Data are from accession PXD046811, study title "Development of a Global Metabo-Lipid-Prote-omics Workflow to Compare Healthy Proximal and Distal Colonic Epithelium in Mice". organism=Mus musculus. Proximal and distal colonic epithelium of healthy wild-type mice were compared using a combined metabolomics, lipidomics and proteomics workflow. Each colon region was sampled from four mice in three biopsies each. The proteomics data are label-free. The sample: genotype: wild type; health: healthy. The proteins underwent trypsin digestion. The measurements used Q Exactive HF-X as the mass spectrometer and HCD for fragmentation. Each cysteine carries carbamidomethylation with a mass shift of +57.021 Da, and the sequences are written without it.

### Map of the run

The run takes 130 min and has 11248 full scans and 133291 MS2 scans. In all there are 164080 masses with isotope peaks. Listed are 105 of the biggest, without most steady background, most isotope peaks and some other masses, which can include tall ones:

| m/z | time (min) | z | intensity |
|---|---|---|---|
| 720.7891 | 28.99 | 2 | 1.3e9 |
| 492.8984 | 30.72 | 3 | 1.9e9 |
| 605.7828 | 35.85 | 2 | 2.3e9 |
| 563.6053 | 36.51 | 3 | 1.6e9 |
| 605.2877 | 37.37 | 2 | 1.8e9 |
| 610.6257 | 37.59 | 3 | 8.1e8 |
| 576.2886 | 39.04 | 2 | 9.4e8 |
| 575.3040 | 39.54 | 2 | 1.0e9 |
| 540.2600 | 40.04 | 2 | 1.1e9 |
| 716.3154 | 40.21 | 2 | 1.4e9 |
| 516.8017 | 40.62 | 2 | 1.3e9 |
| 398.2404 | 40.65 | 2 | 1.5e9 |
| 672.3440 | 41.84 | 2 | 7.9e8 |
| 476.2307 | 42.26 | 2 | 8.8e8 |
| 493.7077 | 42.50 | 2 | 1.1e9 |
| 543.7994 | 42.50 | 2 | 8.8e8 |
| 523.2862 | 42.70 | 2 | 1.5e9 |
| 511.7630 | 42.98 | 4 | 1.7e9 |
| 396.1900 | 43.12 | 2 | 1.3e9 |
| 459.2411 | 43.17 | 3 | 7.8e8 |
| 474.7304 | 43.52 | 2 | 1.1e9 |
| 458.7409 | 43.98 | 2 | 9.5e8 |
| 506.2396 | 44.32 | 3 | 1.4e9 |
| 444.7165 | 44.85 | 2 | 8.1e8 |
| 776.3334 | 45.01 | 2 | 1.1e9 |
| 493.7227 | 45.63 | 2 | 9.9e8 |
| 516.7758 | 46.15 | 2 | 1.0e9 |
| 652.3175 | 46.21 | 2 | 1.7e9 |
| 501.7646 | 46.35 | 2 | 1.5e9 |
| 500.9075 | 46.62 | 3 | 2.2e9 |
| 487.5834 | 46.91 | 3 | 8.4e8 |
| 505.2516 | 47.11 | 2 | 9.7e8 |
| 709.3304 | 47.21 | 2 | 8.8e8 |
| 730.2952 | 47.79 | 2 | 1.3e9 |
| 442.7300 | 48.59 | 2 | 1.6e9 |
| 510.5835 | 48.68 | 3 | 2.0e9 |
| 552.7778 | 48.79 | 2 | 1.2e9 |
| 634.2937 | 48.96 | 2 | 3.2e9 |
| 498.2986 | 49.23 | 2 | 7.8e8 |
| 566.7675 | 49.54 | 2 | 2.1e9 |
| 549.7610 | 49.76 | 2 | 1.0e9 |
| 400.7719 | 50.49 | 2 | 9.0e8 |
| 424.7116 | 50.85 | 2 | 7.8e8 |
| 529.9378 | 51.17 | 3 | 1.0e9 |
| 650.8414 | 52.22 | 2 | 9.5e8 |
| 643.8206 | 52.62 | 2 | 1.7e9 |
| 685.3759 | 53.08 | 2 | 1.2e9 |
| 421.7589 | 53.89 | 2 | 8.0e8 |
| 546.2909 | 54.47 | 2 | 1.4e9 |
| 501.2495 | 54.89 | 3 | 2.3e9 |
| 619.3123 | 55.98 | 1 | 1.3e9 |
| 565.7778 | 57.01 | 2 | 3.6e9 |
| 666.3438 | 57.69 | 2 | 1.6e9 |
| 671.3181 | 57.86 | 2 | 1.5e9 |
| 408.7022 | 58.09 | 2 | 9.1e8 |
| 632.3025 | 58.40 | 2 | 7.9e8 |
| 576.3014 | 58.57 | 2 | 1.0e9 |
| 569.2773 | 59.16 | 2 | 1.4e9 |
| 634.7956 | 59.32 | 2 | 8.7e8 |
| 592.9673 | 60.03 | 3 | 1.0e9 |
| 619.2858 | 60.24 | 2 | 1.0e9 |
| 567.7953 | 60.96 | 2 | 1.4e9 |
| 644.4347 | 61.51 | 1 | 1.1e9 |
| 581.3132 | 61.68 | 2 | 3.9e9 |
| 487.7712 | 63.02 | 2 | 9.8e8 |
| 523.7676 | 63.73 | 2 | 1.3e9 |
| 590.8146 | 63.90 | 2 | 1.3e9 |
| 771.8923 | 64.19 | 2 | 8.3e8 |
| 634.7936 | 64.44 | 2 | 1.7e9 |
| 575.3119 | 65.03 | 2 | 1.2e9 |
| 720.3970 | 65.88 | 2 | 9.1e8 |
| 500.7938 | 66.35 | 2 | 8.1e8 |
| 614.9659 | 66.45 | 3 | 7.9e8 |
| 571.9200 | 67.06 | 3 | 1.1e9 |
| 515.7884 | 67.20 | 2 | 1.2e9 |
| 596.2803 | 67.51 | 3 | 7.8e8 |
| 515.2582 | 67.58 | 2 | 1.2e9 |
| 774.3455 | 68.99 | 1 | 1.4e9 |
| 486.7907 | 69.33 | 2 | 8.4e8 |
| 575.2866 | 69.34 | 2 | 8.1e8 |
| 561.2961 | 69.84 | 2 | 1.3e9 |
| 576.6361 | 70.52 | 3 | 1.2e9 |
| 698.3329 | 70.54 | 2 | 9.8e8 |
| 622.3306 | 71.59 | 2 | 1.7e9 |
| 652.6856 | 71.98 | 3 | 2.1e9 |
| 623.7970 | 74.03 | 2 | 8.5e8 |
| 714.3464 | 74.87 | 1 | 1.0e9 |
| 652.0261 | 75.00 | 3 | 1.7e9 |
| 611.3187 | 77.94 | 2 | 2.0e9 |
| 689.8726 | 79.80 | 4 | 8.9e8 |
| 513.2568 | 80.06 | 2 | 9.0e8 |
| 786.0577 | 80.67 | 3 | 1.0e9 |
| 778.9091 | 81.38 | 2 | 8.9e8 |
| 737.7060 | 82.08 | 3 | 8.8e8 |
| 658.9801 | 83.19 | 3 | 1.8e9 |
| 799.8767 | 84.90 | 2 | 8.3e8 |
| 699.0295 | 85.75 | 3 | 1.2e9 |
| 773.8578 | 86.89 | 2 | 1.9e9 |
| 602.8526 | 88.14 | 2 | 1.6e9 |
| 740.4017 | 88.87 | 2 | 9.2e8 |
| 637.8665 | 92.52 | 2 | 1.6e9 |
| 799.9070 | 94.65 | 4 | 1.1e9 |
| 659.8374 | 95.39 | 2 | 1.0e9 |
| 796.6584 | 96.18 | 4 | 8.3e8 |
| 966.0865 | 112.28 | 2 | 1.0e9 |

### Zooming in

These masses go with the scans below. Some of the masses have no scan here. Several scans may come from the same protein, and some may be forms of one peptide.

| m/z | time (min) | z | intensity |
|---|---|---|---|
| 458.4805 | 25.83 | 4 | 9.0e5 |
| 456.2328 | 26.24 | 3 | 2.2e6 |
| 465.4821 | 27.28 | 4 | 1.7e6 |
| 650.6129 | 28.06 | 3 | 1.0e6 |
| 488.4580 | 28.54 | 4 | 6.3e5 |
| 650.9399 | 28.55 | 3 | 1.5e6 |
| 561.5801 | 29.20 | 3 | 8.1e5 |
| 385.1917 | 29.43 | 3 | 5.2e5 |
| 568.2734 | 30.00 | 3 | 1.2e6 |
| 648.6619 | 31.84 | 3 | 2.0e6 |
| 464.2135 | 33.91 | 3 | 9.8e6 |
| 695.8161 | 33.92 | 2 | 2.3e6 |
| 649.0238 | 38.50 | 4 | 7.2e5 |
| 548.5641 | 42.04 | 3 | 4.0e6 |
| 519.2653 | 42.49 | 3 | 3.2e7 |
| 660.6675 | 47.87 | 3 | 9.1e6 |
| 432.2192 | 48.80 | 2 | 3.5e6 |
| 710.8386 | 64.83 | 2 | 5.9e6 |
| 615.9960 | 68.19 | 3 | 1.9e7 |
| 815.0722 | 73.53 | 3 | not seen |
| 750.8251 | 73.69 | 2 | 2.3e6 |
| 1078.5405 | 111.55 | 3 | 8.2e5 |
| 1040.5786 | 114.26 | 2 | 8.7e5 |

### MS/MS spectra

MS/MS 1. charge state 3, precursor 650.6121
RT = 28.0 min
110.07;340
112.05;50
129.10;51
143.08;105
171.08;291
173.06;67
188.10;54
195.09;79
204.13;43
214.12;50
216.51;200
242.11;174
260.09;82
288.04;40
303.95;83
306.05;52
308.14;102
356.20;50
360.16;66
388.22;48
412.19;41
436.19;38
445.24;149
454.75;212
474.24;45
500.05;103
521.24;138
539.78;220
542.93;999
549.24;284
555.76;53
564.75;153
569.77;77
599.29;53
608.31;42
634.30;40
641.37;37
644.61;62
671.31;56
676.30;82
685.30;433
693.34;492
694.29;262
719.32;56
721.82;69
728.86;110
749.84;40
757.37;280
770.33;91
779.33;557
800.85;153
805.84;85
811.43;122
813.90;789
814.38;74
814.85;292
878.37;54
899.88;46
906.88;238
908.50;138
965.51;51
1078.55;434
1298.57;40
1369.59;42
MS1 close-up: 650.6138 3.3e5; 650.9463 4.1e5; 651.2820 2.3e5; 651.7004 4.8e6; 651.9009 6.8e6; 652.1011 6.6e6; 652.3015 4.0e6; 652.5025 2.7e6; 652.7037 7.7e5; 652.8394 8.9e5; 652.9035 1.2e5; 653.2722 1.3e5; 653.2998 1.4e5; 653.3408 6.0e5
Peak assignments: 474.24 = y5+ | 569.77 = y10++ | 634.30 = y11++ | 878.37 = y15++ | 906.88 = y16++ | 195.09 = b2+ | 644.61 = parent-H2O+++ | 110.07 = imm H
Putative IDs:
1) HGEETEEERSYEGANGR, high

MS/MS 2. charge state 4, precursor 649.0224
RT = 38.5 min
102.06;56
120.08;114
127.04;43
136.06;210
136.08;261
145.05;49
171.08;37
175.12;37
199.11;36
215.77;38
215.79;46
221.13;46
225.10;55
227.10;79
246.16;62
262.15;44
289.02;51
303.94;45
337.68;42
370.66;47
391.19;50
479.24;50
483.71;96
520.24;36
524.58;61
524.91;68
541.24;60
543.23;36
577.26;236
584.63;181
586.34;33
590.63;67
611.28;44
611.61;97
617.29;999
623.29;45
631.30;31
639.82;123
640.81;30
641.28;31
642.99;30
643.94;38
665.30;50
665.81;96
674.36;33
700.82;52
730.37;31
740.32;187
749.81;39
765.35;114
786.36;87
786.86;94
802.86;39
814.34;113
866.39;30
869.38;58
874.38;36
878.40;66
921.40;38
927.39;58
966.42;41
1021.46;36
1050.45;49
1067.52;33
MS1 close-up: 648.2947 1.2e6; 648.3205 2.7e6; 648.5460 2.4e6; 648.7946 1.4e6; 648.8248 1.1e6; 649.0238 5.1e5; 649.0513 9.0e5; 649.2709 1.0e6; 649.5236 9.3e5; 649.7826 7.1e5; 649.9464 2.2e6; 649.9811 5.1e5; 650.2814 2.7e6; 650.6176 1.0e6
Peak assignments: 175.12 = y1+ | 262.15 = y2+ | 391.19 = y3+ | 520.24 = y4+ | 577.26 = y5+ | 740.32 = y6+ | 370.66 = y6++ | 869.38 = y7+ | 966.42 = y8+ | 483.71 = y8++ | 225.10 = b2+ | 749.81 = b12++ | 814.34 = b13++ | 543.23 = b13+++ | 927.39 = b15++ | 700.82 = b12-H3PO4++ | 765.35 = b13-H3PO4++ | 878.40 = b15-H3PO4++ | 102.06 = imm E | 136.08 = imm Y
Putative IDs:
1) SHHLAHYRAS[Phospho]EEEPEYGEESR, high
2) S[Phospho]HHLAHYRASEEEPEYGEESR, very low

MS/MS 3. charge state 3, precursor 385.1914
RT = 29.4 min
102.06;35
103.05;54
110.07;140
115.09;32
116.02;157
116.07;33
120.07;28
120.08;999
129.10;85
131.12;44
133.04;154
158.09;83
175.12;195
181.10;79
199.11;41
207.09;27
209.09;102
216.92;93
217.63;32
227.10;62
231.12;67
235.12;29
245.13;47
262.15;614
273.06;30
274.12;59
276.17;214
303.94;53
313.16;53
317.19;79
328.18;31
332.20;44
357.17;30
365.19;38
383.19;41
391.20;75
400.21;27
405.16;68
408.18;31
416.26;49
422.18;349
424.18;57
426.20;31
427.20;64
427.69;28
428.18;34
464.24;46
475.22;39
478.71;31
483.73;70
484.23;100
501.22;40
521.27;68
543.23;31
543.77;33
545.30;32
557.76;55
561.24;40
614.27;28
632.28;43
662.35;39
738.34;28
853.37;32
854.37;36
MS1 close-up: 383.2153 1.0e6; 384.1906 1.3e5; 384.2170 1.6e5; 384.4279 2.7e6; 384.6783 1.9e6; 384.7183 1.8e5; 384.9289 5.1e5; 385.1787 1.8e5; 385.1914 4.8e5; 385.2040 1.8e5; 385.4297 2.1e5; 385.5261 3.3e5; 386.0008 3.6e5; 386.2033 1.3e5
Peak assignments: 175.12 = y1+ | 276.17 = y2+ | 391.20 = y3+ | 662.35 = y6+ | 400.21 = y7++ | 464.24 = y9++ | 227.10 = b2+ | 158.09 = y1-NH3+ | 209.09 = b2-H2O+ | 561.24 = b6-H2O+ | 632.28 = b7-H2O+ | 102.06 = a1+ | 199.11 = a2+ | 110.07 = imm H
Putative IDs:
1) EPGAHSALDTR, very high

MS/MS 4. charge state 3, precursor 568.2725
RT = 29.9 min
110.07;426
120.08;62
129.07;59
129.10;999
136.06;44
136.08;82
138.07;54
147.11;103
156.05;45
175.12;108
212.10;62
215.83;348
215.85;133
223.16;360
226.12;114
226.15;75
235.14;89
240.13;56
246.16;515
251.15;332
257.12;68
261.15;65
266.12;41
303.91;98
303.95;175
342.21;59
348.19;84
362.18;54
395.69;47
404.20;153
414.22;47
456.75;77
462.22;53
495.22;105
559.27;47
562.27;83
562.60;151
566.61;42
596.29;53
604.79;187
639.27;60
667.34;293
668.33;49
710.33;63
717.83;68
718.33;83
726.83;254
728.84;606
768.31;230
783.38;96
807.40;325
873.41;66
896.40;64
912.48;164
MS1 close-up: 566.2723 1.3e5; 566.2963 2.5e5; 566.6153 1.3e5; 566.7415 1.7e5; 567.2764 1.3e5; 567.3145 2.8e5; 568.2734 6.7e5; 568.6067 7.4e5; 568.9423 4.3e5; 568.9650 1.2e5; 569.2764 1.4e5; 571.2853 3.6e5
Peak assignments: 147.11 = y1+ | 261.15 = y2+ | 348.19 = y3+ | 710.33 = y6+ | 807.40 = y7+ | 404.20 = y7++ | 604.79 = y11++ | 726.83 = y13++ | 783.38 = y14++ | 251.15 = b2+ | 495.22 = b4+ | 639.27 = b6+ | 768.31 = b7+ | 896.40 = b8+ | 129.10 = y1-H2O+ | 395.69 = y7-NH3++ | 596.29 = y11-NH3++ | 717.83 = y13-H2O++ | 362.18 = b3-H2O+ | 223.16 = a2+ | 562.27 = parent-H2O+++ | 562.60 = parent-NH3+++ | 212.10 = PN internal | 226.15 = KP internal | 110.07 = imm H | 120.08 = imm F | 718.33 = y13-H2O++ 13C
Putative IDs:
1) HIEDSGEKPNTFSNK, very high

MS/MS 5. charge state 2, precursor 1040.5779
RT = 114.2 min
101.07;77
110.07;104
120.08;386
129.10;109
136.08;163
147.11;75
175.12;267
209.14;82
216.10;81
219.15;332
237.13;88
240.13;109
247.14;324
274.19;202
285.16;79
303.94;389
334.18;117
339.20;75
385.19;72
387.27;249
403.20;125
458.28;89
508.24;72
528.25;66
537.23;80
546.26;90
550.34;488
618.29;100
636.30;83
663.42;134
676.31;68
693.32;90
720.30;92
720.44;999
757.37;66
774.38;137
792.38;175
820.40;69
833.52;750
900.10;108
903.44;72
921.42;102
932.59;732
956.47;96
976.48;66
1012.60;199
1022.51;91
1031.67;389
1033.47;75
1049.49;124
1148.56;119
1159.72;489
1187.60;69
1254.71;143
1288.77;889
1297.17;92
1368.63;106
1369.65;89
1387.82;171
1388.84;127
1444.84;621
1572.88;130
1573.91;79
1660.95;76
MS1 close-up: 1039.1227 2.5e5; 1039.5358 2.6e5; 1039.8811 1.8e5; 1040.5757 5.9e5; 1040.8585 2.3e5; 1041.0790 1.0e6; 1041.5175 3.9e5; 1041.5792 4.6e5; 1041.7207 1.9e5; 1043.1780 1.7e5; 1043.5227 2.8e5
Peak assignments: 175.12 = y1+ | 274.19 = y2+ | 387.27 = y3+ | 550.34 = y4+ | 663.42 = y5+ | 720.44 = y6+ | 833.52 = y7+ | 932.59 = y8+ | 1031.67 = y9+ | 1159.72 = y10+ | 1288.77 = y11+ | 1387.82 = y12+ | 1444.84 = y13+ | 1572.88 = y14+ | 247.14 = b2+ | 334.18 = b3+ | 508.24 = b5+ | 636.30 = b6+ | 693.32 = b7+ | 792.38 = b8+ | 921.42 = b9+ | 1049.49 = b10+ | 1148.56 = b11+ | 403.20 = b4-H2O+ | 618.29 = b6-H2O+ | 774.38 = b8-H2O+ | 903.44 = b9-H2O+ | 219.15 = a2+ | 216.10 = SQ internal | 285.16 = QGV internal | 101.07 = imm Q | 120.08 = imm F | 136.08 = imm Y
Putative IDs:
1) VFSSSQGVEQVVLGLYIVR, very high

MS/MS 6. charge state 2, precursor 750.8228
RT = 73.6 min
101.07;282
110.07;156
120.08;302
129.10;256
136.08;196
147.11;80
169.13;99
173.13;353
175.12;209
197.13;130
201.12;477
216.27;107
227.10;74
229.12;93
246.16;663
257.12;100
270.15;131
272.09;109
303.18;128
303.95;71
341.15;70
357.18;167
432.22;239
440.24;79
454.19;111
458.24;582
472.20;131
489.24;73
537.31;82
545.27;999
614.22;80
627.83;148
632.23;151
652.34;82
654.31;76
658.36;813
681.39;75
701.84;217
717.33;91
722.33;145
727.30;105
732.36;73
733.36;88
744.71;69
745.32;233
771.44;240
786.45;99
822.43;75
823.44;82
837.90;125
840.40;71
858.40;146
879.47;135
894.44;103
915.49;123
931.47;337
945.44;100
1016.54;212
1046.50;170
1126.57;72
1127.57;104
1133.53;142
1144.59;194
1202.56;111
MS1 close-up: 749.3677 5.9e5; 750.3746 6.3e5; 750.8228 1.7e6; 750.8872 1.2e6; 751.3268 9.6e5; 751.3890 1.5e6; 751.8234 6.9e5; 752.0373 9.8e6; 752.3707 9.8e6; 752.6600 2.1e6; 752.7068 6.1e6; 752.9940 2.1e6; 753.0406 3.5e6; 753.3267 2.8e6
Peak assignments: 175.12 = y1+ | 246.16 = y2+ | 458.24 = y4+ | 545.27 = y5+ | 658.36 = y6+ | 771.44 = y7+ | 931.47 = y8+ | 1046.50 = y9+ | 1133.53 = y10+ | 201.12 = b2+ | 1202.56 = y11-H3PO4+ | 270.15 = b3-H3PO4+ | 357.18 = b4-H3PO4+ | 472.20 = b5-H3PO4+ | 632.23 = b6-H3PO4+ | 745.32 = b7-H3PO4+ | 858.40 = b8-H3PO4+ | 945.44 = b9-H3PO4+ | 173.13 = a2+ | 701.84 = parent-H3PO4++
Putative IDs:
1) SLS[Phospho]SDCILSPDAR, high

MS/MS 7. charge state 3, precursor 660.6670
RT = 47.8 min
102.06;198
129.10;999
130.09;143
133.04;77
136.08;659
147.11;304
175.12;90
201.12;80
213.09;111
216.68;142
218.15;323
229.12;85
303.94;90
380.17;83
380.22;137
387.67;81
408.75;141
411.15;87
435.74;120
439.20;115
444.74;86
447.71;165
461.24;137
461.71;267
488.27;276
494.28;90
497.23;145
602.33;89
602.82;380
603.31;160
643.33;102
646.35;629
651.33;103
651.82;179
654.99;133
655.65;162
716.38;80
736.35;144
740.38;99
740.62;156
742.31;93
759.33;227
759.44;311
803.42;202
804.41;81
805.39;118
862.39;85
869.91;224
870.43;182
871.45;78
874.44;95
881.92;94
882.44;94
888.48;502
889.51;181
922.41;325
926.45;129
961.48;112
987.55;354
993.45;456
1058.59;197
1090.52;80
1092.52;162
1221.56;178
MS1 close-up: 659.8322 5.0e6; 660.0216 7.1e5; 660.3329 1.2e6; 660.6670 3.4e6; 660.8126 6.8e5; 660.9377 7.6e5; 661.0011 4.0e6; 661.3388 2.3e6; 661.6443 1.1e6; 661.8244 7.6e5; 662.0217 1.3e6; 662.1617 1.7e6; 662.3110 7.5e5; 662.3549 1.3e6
Peak assignments: 147.11 = y1+ | 218.15 = y2+ | 461.24 = y4+ | 646.35 = y6+ | 759.44 = y7+ | 380.22 = y7++ | 888.48 = y8+ | 444.74 = y8++ | 987.55 = y9+ | 494.28 = y9++ | 1058.59 = y10+ | 805.39 = y14++ | 869.91 = y15++ | 926.45 = y16++ | 380.17 = b6++ | 922.41 = b7+ | 461.71 = b7++ | 993.45 = b8+ | 497.23 = b8++ | 1092.52 = b9+ | 1221.56 = b10+ | 881.92 = b15++ | 129.10 = y1-H2O+ | 130.09 = y1-NH3+ | 201.12 = y2-NH3+ | 871.45 = y8-NH3+ | 435.74 = y8-H2O++ | 602.33 = y11-H2O++ | 654.99 = parent-NH3+++ | 229.12 = VE internal | 102.06 = imm E | 133.04 = imm C(cam) | 136.08 = imm Y
Putative IDs:
1) KIENCNYAVELGKNEAK, very high

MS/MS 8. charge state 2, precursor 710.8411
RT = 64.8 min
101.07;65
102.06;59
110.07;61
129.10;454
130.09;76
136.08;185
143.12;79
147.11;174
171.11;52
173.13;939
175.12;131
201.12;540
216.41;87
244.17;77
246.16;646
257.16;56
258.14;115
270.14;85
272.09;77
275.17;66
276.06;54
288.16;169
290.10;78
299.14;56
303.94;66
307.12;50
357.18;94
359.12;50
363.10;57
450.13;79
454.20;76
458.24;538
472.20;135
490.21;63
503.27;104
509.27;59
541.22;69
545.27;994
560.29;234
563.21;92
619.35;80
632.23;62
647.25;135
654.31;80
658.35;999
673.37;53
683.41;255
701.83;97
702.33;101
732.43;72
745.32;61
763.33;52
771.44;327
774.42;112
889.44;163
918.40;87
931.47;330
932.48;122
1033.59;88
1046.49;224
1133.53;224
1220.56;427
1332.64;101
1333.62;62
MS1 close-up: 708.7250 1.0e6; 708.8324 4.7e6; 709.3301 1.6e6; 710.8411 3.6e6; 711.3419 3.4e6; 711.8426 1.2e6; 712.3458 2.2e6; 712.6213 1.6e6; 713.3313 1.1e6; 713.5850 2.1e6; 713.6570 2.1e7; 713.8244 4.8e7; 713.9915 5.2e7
Against scan 6, this peptide measures about 79.96 Da lighter. The peaks in common include scan 6's y2+, y4+, y5+, y6+, y7+, y8+, y9+ and y10+.
Peak assignments: 175.12 = y1+ | 246.16 = y2+ | 458.24 = y4+ | 545.27 = y5+ | 658.35 = y6+ | 771.44 = y7+ | 931.47 = y8+ | 1046.49 = y9+ | 1133.53 = y10+ | 1220.56 = y11+ | 201.12 = b2+ | 288.16 = b3+ | 490.21 = b5+ | 763.33 = b7+ | 270.14 = b3-H2O+ | 357.18 = b4-H2O+ | 472.20 = b5-H2O+ | 745.32 = b7-H2O+ | 173.13 = a2+ | 701.83 = parent-H2O++ | 702.33 = parent-NH3++ | 272.09 = SSD-H2O internal | 276.06 = DC internal | 290.10 = SSD internal | 363.10 = SDC internal | 450.13 = SSDC internal
Putative IDs:
1) SLSSDCILSPDAR, very high

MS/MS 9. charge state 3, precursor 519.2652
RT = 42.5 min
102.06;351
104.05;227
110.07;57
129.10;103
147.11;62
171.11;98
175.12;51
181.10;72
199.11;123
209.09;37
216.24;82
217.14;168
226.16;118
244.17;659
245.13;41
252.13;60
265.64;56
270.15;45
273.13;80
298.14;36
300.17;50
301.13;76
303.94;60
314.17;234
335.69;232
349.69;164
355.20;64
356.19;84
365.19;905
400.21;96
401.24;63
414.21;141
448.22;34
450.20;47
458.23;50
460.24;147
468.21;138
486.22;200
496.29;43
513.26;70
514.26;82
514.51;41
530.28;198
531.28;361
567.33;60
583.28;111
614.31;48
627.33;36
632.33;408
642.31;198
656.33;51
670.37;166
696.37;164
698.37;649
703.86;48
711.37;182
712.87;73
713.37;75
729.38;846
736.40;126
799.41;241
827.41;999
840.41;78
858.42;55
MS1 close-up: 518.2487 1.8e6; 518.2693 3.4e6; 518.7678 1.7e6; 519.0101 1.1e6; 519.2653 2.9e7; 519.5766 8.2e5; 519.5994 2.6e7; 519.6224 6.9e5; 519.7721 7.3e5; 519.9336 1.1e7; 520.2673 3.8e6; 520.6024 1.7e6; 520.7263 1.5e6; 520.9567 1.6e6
Peak assignments: 147.11 = y1+ | 244.17 = y2+ | 460.24 = y4+ | 531.28 = y5+ | 632.33 = y6+ | 729.38 = y7+ | 365.19 = y7++ | 858.42 = y8+ | 656.33 = y12++ | 712.87 = y13++ | 245.13 = b2+ | 401.24 = b3+ | 530.28 = b4+ | 265.64 = b4++ | 627.33 = b5+ | 314.17 = b5++ | 698.37 = b6+ | 349.69 = b6++ | 827.41 = b7+ | 414.21 = b7++ | 513.26 = b9++ | 129.10 = y1-H2O+ | 226.16 = y2-H2O+ | 355.20 = y3-H2O+ | 356.19 = y3-NH3+ | 514.26 = y5-NH3+ | 614.31 = y6-H2O+ | 711.37 = y7-H2O+ | 840.41 = y8-H2O+ | 703.86 = y13-H2O++ | 583.28 = b11-H2O++ | 217.14 = a2+ | 670.37 = a6+ | 799.41 = a7+ | 171.11 = PT-CO internal | 181.10 = PT-H2O internal | 199.11 = PT internal | 252.13 = PTA-H2O internal | 270.15 = PTA internal | 298.14 = EPA internal | 486.22 = PTASE internal | 496.29 = LREP internal | 102.06 = imm E | 104.05 = imm M | 713.37 = y13++ 13C
Putative IDs:
1) MLREPAEPTASEPK, very high

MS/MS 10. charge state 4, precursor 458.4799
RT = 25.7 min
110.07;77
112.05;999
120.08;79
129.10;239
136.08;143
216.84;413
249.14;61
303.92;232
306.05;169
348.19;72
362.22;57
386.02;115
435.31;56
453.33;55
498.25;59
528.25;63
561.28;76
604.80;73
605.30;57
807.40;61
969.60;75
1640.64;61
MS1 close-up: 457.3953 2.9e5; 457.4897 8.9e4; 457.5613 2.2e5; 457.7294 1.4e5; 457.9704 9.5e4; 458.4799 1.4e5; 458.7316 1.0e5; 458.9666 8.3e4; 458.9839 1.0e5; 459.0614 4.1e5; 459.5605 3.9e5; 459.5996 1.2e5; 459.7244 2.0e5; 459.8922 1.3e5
Against scan 4, this peptide measures about 128.09 Da heavier. Recurring here: scan 4's y3+, y7+ and y11++.
Peak assignments: 348.19 = y3+ | 807.40 = y7+ | 604.80 = y11++ | 561.28 = b10++ | 129.10 = y1-H2O+ | 249.14 = b2-NH3+ | 362.22 = b3-NH3+ | 605.30 = b5-H2O+ | 110.07 = imm H | 120.08 = imm F
Putative IDs:
1) KHIEDSGEKPNTFSNK, high

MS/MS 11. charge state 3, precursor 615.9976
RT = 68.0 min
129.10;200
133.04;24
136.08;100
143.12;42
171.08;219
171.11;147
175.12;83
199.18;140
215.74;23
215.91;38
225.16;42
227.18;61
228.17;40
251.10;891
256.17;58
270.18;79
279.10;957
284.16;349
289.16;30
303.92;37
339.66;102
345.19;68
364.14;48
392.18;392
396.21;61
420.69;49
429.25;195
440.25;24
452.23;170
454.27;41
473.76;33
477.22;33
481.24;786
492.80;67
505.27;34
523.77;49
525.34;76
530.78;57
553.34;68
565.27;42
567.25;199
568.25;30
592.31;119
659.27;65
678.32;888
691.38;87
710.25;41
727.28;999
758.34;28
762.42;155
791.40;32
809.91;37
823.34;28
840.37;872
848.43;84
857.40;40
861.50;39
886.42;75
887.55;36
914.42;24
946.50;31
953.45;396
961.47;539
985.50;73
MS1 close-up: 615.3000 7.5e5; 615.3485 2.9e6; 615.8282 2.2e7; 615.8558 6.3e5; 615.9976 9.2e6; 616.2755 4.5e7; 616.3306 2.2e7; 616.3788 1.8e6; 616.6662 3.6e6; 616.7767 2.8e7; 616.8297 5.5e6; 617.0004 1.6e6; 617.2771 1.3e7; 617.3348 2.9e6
Peak assignments: 429.25 = y4+ | 592.31 = y5+ | 691.38 = y6+ | 762.42 = y7+ | 809.91 = y15++ | 228.17 = b2+ | 985.50 = b9+ | 129.10 = y1-H2O+ | 136.08 = imm Y
Putative IDs:
1) VKPPEGYDVVAVYPNAK, high

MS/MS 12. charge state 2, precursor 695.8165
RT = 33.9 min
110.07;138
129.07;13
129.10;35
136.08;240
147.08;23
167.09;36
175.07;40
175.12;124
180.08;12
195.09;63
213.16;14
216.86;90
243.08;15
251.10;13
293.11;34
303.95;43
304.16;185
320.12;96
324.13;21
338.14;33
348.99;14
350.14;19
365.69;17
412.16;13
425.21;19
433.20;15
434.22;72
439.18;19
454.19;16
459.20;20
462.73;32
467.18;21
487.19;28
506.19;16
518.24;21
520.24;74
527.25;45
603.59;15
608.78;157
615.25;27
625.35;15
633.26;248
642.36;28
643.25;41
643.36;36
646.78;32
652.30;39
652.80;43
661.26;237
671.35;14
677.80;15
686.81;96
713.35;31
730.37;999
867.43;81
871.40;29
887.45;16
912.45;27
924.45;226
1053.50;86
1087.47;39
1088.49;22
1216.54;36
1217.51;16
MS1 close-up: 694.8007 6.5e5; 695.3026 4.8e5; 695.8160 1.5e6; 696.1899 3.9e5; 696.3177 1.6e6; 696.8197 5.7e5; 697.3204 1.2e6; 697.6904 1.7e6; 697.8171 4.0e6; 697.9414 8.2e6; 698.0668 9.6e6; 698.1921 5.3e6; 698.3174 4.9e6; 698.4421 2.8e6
Peak assignments: 175.12 = y1+ | 304.16 = y2+ | 433.20 = y3+ | 520.24 = y4+ | 730.37 = y6+ | 365.69 = y6++ | 867.43 = y7+ | 434.22 = y7++ | 924.45 = y8+ | 462.73 = y8++ | 1053.50 = y9+ | 527.25 = y9++ | 608.78 = y10++ | 652.30 = y11++ | 175.07 = b2+ | 338.14 = b3+ | 467.18 = b4+ | 661.26 = b6+ | 871.40 = b8+ | 1087.47 = b10+ | 713.35 = y6-NH3+ | 425.21 = y7-H2O++ | 518.24 = y9-H2O++ | 320.12 = b3-H2O+ | 506.19 = b5-H2O+ | 643.25 = b6-H2O+ | 147.08 = a2+ | 439.18 = a4+ | 633.26 = a6+ | 686.81 = parent-H2O++ | 167.09 = GH-CO internal | 195.09 = GH internal | 251.10 = SY internal | 293.11 = YE internal | 324.13 = EGH internal | 350.14 = YEG internal | 487.19 = YEGH internal | 110.07 = imm H | 136.08 = imm Y | 652.80 = y11++ 13C
Putative IDs:
1) SSYEGHPLSEER, very high

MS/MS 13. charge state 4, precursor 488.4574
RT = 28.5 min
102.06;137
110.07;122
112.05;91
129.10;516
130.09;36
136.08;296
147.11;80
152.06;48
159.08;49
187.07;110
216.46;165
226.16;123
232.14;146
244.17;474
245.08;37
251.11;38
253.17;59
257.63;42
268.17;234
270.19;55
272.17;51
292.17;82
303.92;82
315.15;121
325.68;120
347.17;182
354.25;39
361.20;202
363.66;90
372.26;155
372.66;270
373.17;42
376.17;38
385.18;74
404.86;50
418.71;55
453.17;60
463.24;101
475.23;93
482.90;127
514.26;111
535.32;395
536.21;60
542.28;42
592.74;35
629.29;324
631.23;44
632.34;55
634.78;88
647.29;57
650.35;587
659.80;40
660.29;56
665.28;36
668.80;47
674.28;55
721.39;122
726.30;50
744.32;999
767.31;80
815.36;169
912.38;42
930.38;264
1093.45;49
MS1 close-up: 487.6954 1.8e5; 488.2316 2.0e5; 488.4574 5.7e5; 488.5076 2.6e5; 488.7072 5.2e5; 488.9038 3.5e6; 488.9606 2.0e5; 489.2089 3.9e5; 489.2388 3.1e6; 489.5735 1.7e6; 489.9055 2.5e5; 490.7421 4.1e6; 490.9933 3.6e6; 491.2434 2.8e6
Peak assignments: 232.14 = y2+ | 347.17 = y3+ | 475.23 = y5+ | 634.78 = y11++ | 453.17 = b4+ | 592.74 = b10++ | 674.28 = b11++ | 767.31 = b13++ | 536.21 = b5-H2O+ | 665.28 = b11-H2O++ | 102.06 = imm E | 110.07 = imm H | 136.08 = imm Y
Putative IDs:
1) HGEETEEERSYEGAN[Deamidated]GR, high

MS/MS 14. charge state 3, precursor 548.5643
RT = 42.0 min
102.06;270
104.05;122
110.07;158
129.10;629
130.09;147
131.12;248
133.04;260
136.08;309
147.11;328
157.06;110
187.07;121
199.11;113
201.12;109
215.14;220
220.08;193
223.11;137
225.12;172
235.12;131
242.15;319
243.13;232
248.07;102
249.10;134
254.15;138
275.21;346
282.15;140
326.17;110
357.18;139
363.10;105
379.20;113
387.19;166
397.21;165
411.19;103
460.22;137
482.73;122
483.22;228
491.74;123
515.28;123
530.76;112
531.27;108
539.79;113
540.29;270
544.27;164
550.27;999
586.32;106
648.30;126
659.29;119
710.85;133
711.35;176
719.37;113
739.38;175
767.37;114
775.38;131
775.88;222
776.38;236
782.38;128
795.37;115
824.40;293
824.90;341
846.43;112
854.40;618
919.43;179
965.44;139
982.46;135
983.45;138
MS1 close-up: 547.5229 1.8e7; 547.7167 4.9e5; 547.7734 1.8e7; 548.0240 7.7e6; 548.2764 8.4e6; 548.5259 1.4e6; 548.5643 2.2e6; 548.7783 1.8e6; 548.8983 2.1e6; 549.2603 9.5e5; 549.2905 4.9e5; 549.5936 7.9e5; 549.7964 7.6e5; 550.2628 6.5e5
Peak assignments: 919.43 = y8+ | 460.22 = y8++ | 248.07 = b2+ | 363.10 = b3+ | 243.13 = y2-H2O+ | 133.04 = a1+ | 220.08 = a2+ | 102.06 = imm E | 110.07 = imm H | 136.08 = imm Y
Putative IDs:
1) CSDAAGYPHATHDLE, low

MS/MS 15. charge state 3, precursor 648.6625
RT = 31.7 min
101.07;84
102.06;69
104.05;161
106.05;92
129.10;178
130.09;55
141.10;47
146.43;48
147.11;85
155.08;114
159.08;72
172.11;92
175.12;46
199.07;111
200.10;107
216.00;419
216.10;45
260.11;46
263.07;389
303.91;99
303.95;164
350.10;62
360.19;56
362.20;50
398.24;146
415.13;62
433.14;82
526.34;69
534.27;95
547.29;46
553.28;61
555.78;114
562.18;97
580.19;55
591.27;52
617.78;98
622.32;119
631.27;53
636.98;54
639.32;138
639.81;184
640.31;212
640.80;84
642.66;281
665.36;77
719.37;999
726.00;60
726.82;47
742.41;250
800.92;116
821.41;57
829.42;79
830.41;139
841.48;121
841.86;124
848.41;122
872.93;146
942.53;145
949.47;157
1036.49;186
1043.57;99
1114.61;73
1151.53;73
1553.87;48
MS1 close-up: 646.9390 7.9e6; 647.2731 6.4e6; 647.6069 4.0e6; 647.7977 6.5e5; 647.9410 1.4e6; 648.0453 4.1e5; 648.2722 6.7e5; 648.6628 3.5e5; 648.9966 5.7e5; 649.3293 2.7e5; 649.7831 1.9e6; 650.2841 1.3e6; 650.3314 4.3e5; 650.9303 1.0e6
Peak assignments: 147.11 = y1+ | 398.24 = y4+ | 526.34 = y5+ | 742.41 = y7+ | 841.48 = y8+ | 942.53 = y9+ | 1043.57 = y10+ | 1114.61 = y11+ | 665.36 = y14++ | 800.92 = y17++ | 829.42 = y18++ | 553.28 = y18+++ | 872.93 = y19++ | 200.10 = b2+ | 129.10 = y1-H2O+ | 130.09 = y1-NH3+ | 101.07 = a1+ | 172.11 = a2+ | 642.66 = parent-H2O+++ | 216.10 = ASG internal | 102.06 = imm E
Putative IDs:
1) QASGPSSSGAATTVSEKPGPK, very high

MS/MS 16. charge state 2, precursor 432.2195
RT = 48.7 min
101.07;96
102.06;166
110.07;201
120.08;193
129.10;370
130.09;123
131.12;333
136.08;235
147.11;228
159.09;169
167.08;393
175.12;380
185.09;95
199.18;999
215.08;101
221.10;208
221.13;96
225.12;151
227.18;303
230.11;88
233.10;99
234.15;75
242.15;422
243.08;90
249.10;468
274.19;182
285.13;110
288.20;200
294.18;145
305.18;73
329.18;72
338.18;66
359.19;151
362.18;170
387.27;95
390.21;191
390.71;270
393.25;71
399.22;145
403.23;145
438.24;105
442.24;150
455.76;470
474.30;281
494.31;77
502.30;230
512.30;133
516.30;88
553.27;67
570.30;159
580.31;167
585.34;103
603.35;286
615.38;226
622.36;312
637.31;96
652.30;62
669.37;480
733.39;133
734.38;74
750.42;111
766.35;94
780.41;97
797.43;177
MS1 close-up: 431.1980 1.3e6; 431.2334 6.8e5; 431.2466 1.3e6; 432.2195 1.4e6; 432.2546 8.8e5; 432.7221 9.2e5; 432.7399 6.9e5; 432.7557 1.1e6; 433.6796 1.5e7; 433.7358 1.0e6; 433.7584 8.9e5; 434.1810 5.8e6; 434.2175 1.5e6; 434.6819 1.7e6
Peak assignments: 175.12 = y1+ | 288.20 = y2+ | 387.27 = y3+ | 474.30 = y4+ | 603.35 = y5+ | 734.38 = y6+ | 585.34 = y5-H2O+ | 359.19 = y6-NH3++ | 243.08 = b2-H2O+ | 102.06 = a1+ | 233.10 = a2+
Putative IDs:
1) EMESVLR, very high

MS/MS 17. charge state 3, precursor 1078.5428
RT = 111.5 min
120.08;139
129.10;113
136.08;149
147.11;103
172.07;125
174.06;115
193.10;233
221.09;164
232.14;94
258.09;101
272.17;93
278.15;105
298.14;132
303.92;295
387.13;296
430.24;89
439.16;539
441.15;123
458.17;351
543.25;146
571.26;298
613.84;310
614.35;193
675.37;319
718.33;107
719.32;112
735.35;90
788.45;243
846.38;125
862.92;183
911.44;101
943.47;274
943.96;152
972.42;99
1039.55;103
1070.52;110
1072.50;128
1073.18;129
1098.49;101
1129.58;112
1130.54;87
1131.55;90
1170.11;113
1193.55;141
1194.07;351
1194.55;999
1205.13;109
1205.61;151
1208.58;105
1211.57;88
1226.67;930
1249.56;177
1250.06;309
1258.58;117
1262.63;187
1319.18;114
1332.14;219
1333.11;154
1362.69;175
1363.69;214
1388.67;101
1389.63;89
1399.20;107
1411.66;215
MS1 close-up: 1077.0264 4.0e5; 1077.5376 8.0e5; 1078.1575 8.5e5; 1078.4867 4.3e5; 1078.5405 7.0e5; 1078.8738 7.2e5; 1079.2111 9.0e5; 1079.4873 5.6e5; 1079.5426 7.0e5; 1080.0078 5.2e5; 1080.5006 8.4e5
Peak assignments: 232.14 = y2+ | 675.37 = y6+ | 788.45 = y7+ | 1226.67 = y11+ | 613.84 = y11++ | 1205.13 = y22++ | 1262.63 = y23++ | 1319.18 = y24++ | 1362.69 = y25++ | 221.09 = b2+ | 439.16 = b3+ | 1388.67 = b25++ | 193.10 = a2+ | 136.08 = imm Y
Putative IDs:
1) GYW[Dioxidation]ASLDASTQTTHELTIPNNLIGCIIGR, low

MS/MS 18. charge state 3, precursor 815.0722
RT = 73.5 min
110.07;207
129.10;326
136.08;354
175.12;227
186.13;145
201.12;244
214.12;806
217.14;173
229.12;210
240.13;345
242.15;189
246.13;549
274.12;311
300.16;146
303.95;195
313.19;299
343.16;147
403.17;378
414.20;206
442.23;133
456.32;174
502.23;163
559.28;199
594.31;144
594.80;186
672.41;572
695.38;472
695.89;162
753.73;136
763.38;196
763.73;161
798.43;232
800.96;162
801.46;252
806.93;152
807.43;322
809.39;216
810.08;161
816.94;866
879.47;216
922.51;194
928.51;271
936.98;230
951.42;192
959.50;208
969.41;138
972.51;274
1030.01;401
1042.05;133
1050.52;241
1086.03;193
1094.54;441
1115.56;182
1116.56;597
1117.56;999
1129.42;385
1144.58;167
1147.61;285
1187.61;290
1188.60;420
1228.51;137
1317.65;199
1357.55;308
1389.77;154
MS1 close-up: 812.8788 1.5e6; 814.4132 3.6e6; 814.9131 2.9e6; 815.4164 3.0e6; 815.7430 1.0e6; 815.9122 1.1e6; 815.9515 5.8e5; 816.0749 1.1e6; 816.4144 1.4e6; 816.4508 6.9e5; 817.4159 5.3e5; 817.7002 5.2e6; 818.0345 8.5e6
Peak assignments: no assignments
Putative IDs: no peptide assigned

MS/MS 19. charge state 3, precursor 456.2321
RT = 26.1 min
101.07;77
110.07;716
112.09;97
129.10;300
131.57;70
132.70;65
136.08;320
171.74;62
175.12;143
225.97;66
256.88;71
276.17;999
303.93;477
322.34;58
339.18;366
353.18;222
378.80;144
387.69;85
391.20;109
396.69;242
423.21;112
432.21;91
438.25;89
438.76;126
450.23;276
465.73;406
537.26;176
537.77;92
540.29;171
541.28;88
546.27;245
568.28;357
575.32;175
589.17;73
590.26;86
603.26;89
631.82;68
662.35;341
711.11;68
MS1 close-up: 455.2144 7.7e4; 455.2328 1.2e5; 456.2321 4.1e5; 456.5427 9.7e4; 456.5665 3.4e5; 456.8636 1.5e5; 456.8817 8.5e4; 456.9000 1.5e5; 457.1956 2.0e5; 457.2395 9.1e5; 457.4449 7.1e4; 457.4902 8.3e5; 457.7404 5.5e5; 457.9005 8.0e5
Relative to scan 3, the neutral mass is about 213.12 Da heavier. Recurring here: scan 3's y1+, y2+, y3+ and y6+.
Peak assignments: 175.12 = y1+ | 276.17 = y2+ | 391.20 = y3+ | 575.32 = y5+ | 662.35 = y6+ | 568.28 = b6+ | 353.18 = b7++ | 396.69 = b8++ | 432.21 = b9++ | 546.27 = b11++ | 423.21 = b4-NH3+ | 387.69 = b8-H2O++ | 537.26 = b11-H2O++ | 540.29 = a6+ | 450.23 = parent-H2O+++ | 110.07 = imm H | 112.09 = imm R-NH3
Putative IDs:
1) GREPGAHSALDTR, very high

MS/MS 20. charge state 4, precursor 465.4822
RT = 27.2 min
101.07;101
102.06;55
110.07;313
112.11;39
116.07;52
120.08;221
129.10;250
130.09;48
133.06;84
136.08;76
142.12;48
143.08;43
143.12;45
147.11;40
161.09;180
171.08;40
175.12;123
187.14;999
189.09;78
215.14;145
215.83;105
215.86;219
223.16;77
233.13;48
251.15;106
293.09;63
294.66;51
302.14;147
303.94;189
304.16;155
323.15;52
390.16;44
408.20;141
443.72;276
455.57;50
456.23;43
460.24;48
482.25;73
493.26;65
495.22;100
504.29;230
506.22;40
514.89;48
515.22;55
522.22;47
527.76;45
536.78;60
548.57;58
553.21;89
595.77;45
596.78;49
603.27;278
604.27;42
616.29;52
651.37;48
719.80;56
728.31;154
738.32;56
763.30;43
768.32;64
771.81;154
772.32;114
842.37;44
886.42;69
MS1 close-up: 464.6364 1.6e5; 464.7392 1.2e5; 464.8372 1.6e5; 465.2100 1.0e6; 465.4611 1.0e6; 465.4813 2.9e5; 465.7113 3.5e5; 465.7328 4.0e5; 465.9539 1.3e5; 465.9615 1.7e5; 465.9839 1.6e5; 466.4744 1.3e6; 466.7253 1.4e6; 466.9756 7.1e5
Against scan 4, the neutral mass is about 156.10 Da heavier. Recurring here: scan 4's b2+, b4+ and b7+. Shifted by that mass, divided by the ion's charge: that scan's y3+ to 504.29 (y4+ here), y7++ to 482.25 (y8++ here).
Peak assignments: 175.12 = y1+ | 504.29 = y4+ | 651.37 = y5+ | 482.25 = y8++ | 455.57 = y12+++ | 251.15 = b2+ | 495.22 = b4+ | 768.32 = b7+ | 595.77 = b11-H2O++ | 223.16 = a2+ | 102.06 = imm E | 110.07 = imm H | 120.08 = imm F
Putative IDs:
1) HIEDSGEKPNTFSNKR, high

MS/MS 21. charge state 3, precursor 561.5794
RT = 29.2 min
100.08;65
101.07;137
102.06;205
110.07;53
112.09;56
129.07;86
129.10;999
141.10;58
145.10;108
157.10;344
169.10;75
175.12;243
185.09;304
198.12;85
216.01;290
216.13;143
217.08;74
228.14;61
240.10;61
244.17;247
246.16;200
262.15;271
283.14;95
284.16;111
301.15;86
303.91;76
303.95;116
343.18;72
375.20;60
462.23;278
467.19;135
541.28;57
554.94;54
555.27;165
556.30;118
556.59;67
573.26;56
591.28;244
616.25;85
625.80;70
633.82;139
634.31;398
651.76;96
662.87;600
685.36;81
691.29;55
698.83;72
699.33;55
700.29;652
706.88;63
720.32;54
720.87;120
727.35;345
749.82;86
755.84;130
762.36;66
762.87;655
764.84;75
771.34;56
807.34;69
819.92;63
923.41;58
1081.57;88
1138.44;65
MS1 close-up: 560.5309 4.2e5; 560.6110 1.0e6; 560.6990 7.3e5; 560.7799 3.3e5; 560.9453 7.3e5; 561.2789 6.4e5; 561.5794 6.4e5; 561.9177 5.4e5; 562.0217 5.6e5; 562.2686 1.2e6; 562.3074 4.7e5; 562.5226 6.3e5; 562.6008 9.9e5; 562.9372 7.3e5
Peak assignments: 175.12 = y1+ | 262.15 = y2+ | 771.34 = y6+ | 616.25 = y10++ | 651.76 = y11++ | 700.29 = y12++ | 467.19 = y12+++ | 749.82 = y13++ | 185.09 = b2+ | 284.16 = b3+ | 691.29 = y12-H2O++ | 157.10 = a2+ | 101.07 = imm Q | 102.06 = imm E | 110.07 = imm H | 112.09 = imm R-NH3
Putative IDs:
1) SPVPAEDESHEQDSR, very high

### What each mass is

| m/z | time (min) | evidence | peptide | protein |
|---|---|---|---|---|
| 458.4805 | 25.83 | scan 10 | KHIEDSGEKPNTFSNK | Chgb |
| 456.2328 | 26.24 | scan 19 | GREPGAHSALDTR | Chgb |
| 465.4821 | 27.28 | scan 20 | HIEDSGEKPNTFSNKR | Chgb |
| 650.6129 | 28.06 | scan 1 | HGEETEEERSYEGANGR | Chgb |
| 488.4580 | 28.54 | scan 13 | HGEETEEERSYEGAN[Deamidated]GR | Chgb |
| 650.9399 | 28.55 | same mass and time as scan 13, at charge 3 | HGEETEEERSYEGAN[Deamidated]GR | Chgb |
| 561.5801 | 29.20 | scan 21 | SPVPAEDESHEQDSR | Misp |
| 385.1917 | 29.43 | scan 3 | EPGAHSALDTR | Chgb |
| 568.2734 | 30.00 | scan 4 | HIEDSGEKPNTFSNK | Chgb |
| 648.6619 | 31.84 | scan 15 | QASGPSSSGAATTVSEKPGPK | Clip2 |
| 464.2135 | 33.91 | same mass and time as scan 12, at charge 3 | SSYEGHPLSEER | Chgb |
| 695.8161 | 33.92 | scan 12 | SSYEGHPLSEER | Chgb |
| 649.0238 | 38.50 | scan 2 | SHHLAHYRAS[Phospho]EEEPEYGEESR (site uncertain) | Chgb |
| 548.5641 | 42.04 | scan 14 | CSDAAGYPHATHDLE (only a guess) | Pcbp1, if the peptide is right |
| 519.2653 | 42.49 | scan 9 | MLREPAEPTASEPK | Pdlim4 |
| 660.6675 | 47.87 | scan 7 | KIENCNYAVELGKNEAK | Pls1 |
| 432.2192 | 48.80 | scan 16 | EMESVLR | Misp |
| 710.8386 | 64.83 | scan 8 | SLSSDCILSPDAR | Misp |
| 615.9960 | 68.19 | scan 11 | VKPPEGYDVVAVYPNAK | Pdlim4 |
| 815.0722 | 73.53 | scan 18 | not assigned | - |
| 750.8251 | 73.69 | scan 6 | SLS[Phospho]SDCILSPDAR | Misp |
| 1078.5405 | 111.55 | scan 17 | GYW[Dioxidation]ASLDASTQTTHELTIPNNLIGCIIGR (only a guess) | Pcbp1, if the peptide is right |
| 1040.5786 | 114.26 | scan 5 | VFSSSQGVEQVVLGLYIVR | Lsm8 |

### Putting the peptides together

- Scans 1, 2, 3, 4, 10, 12, 13, 19 and 20: 8 peptides of Secretogranin-1 (Chgb, P16014). These scans cover residues 185-201, 300-311, 333-353, 399-415 and 421-433 of its 677 residues.
- Scans 6, 8, 16 and 21: 3 peptides of Mitotic interactor and substrate of PLK1 (Misp, Q9D279). These scans cover residues 362-374, 516-522 and 541-555 of its 648 residues.
- Scans 9 and 11: 2 peptides of PDZ and LIM domain protein 4 (Pdlim4, P70271). These scans cover residues 193-206 and 310-326 of its 330 residues.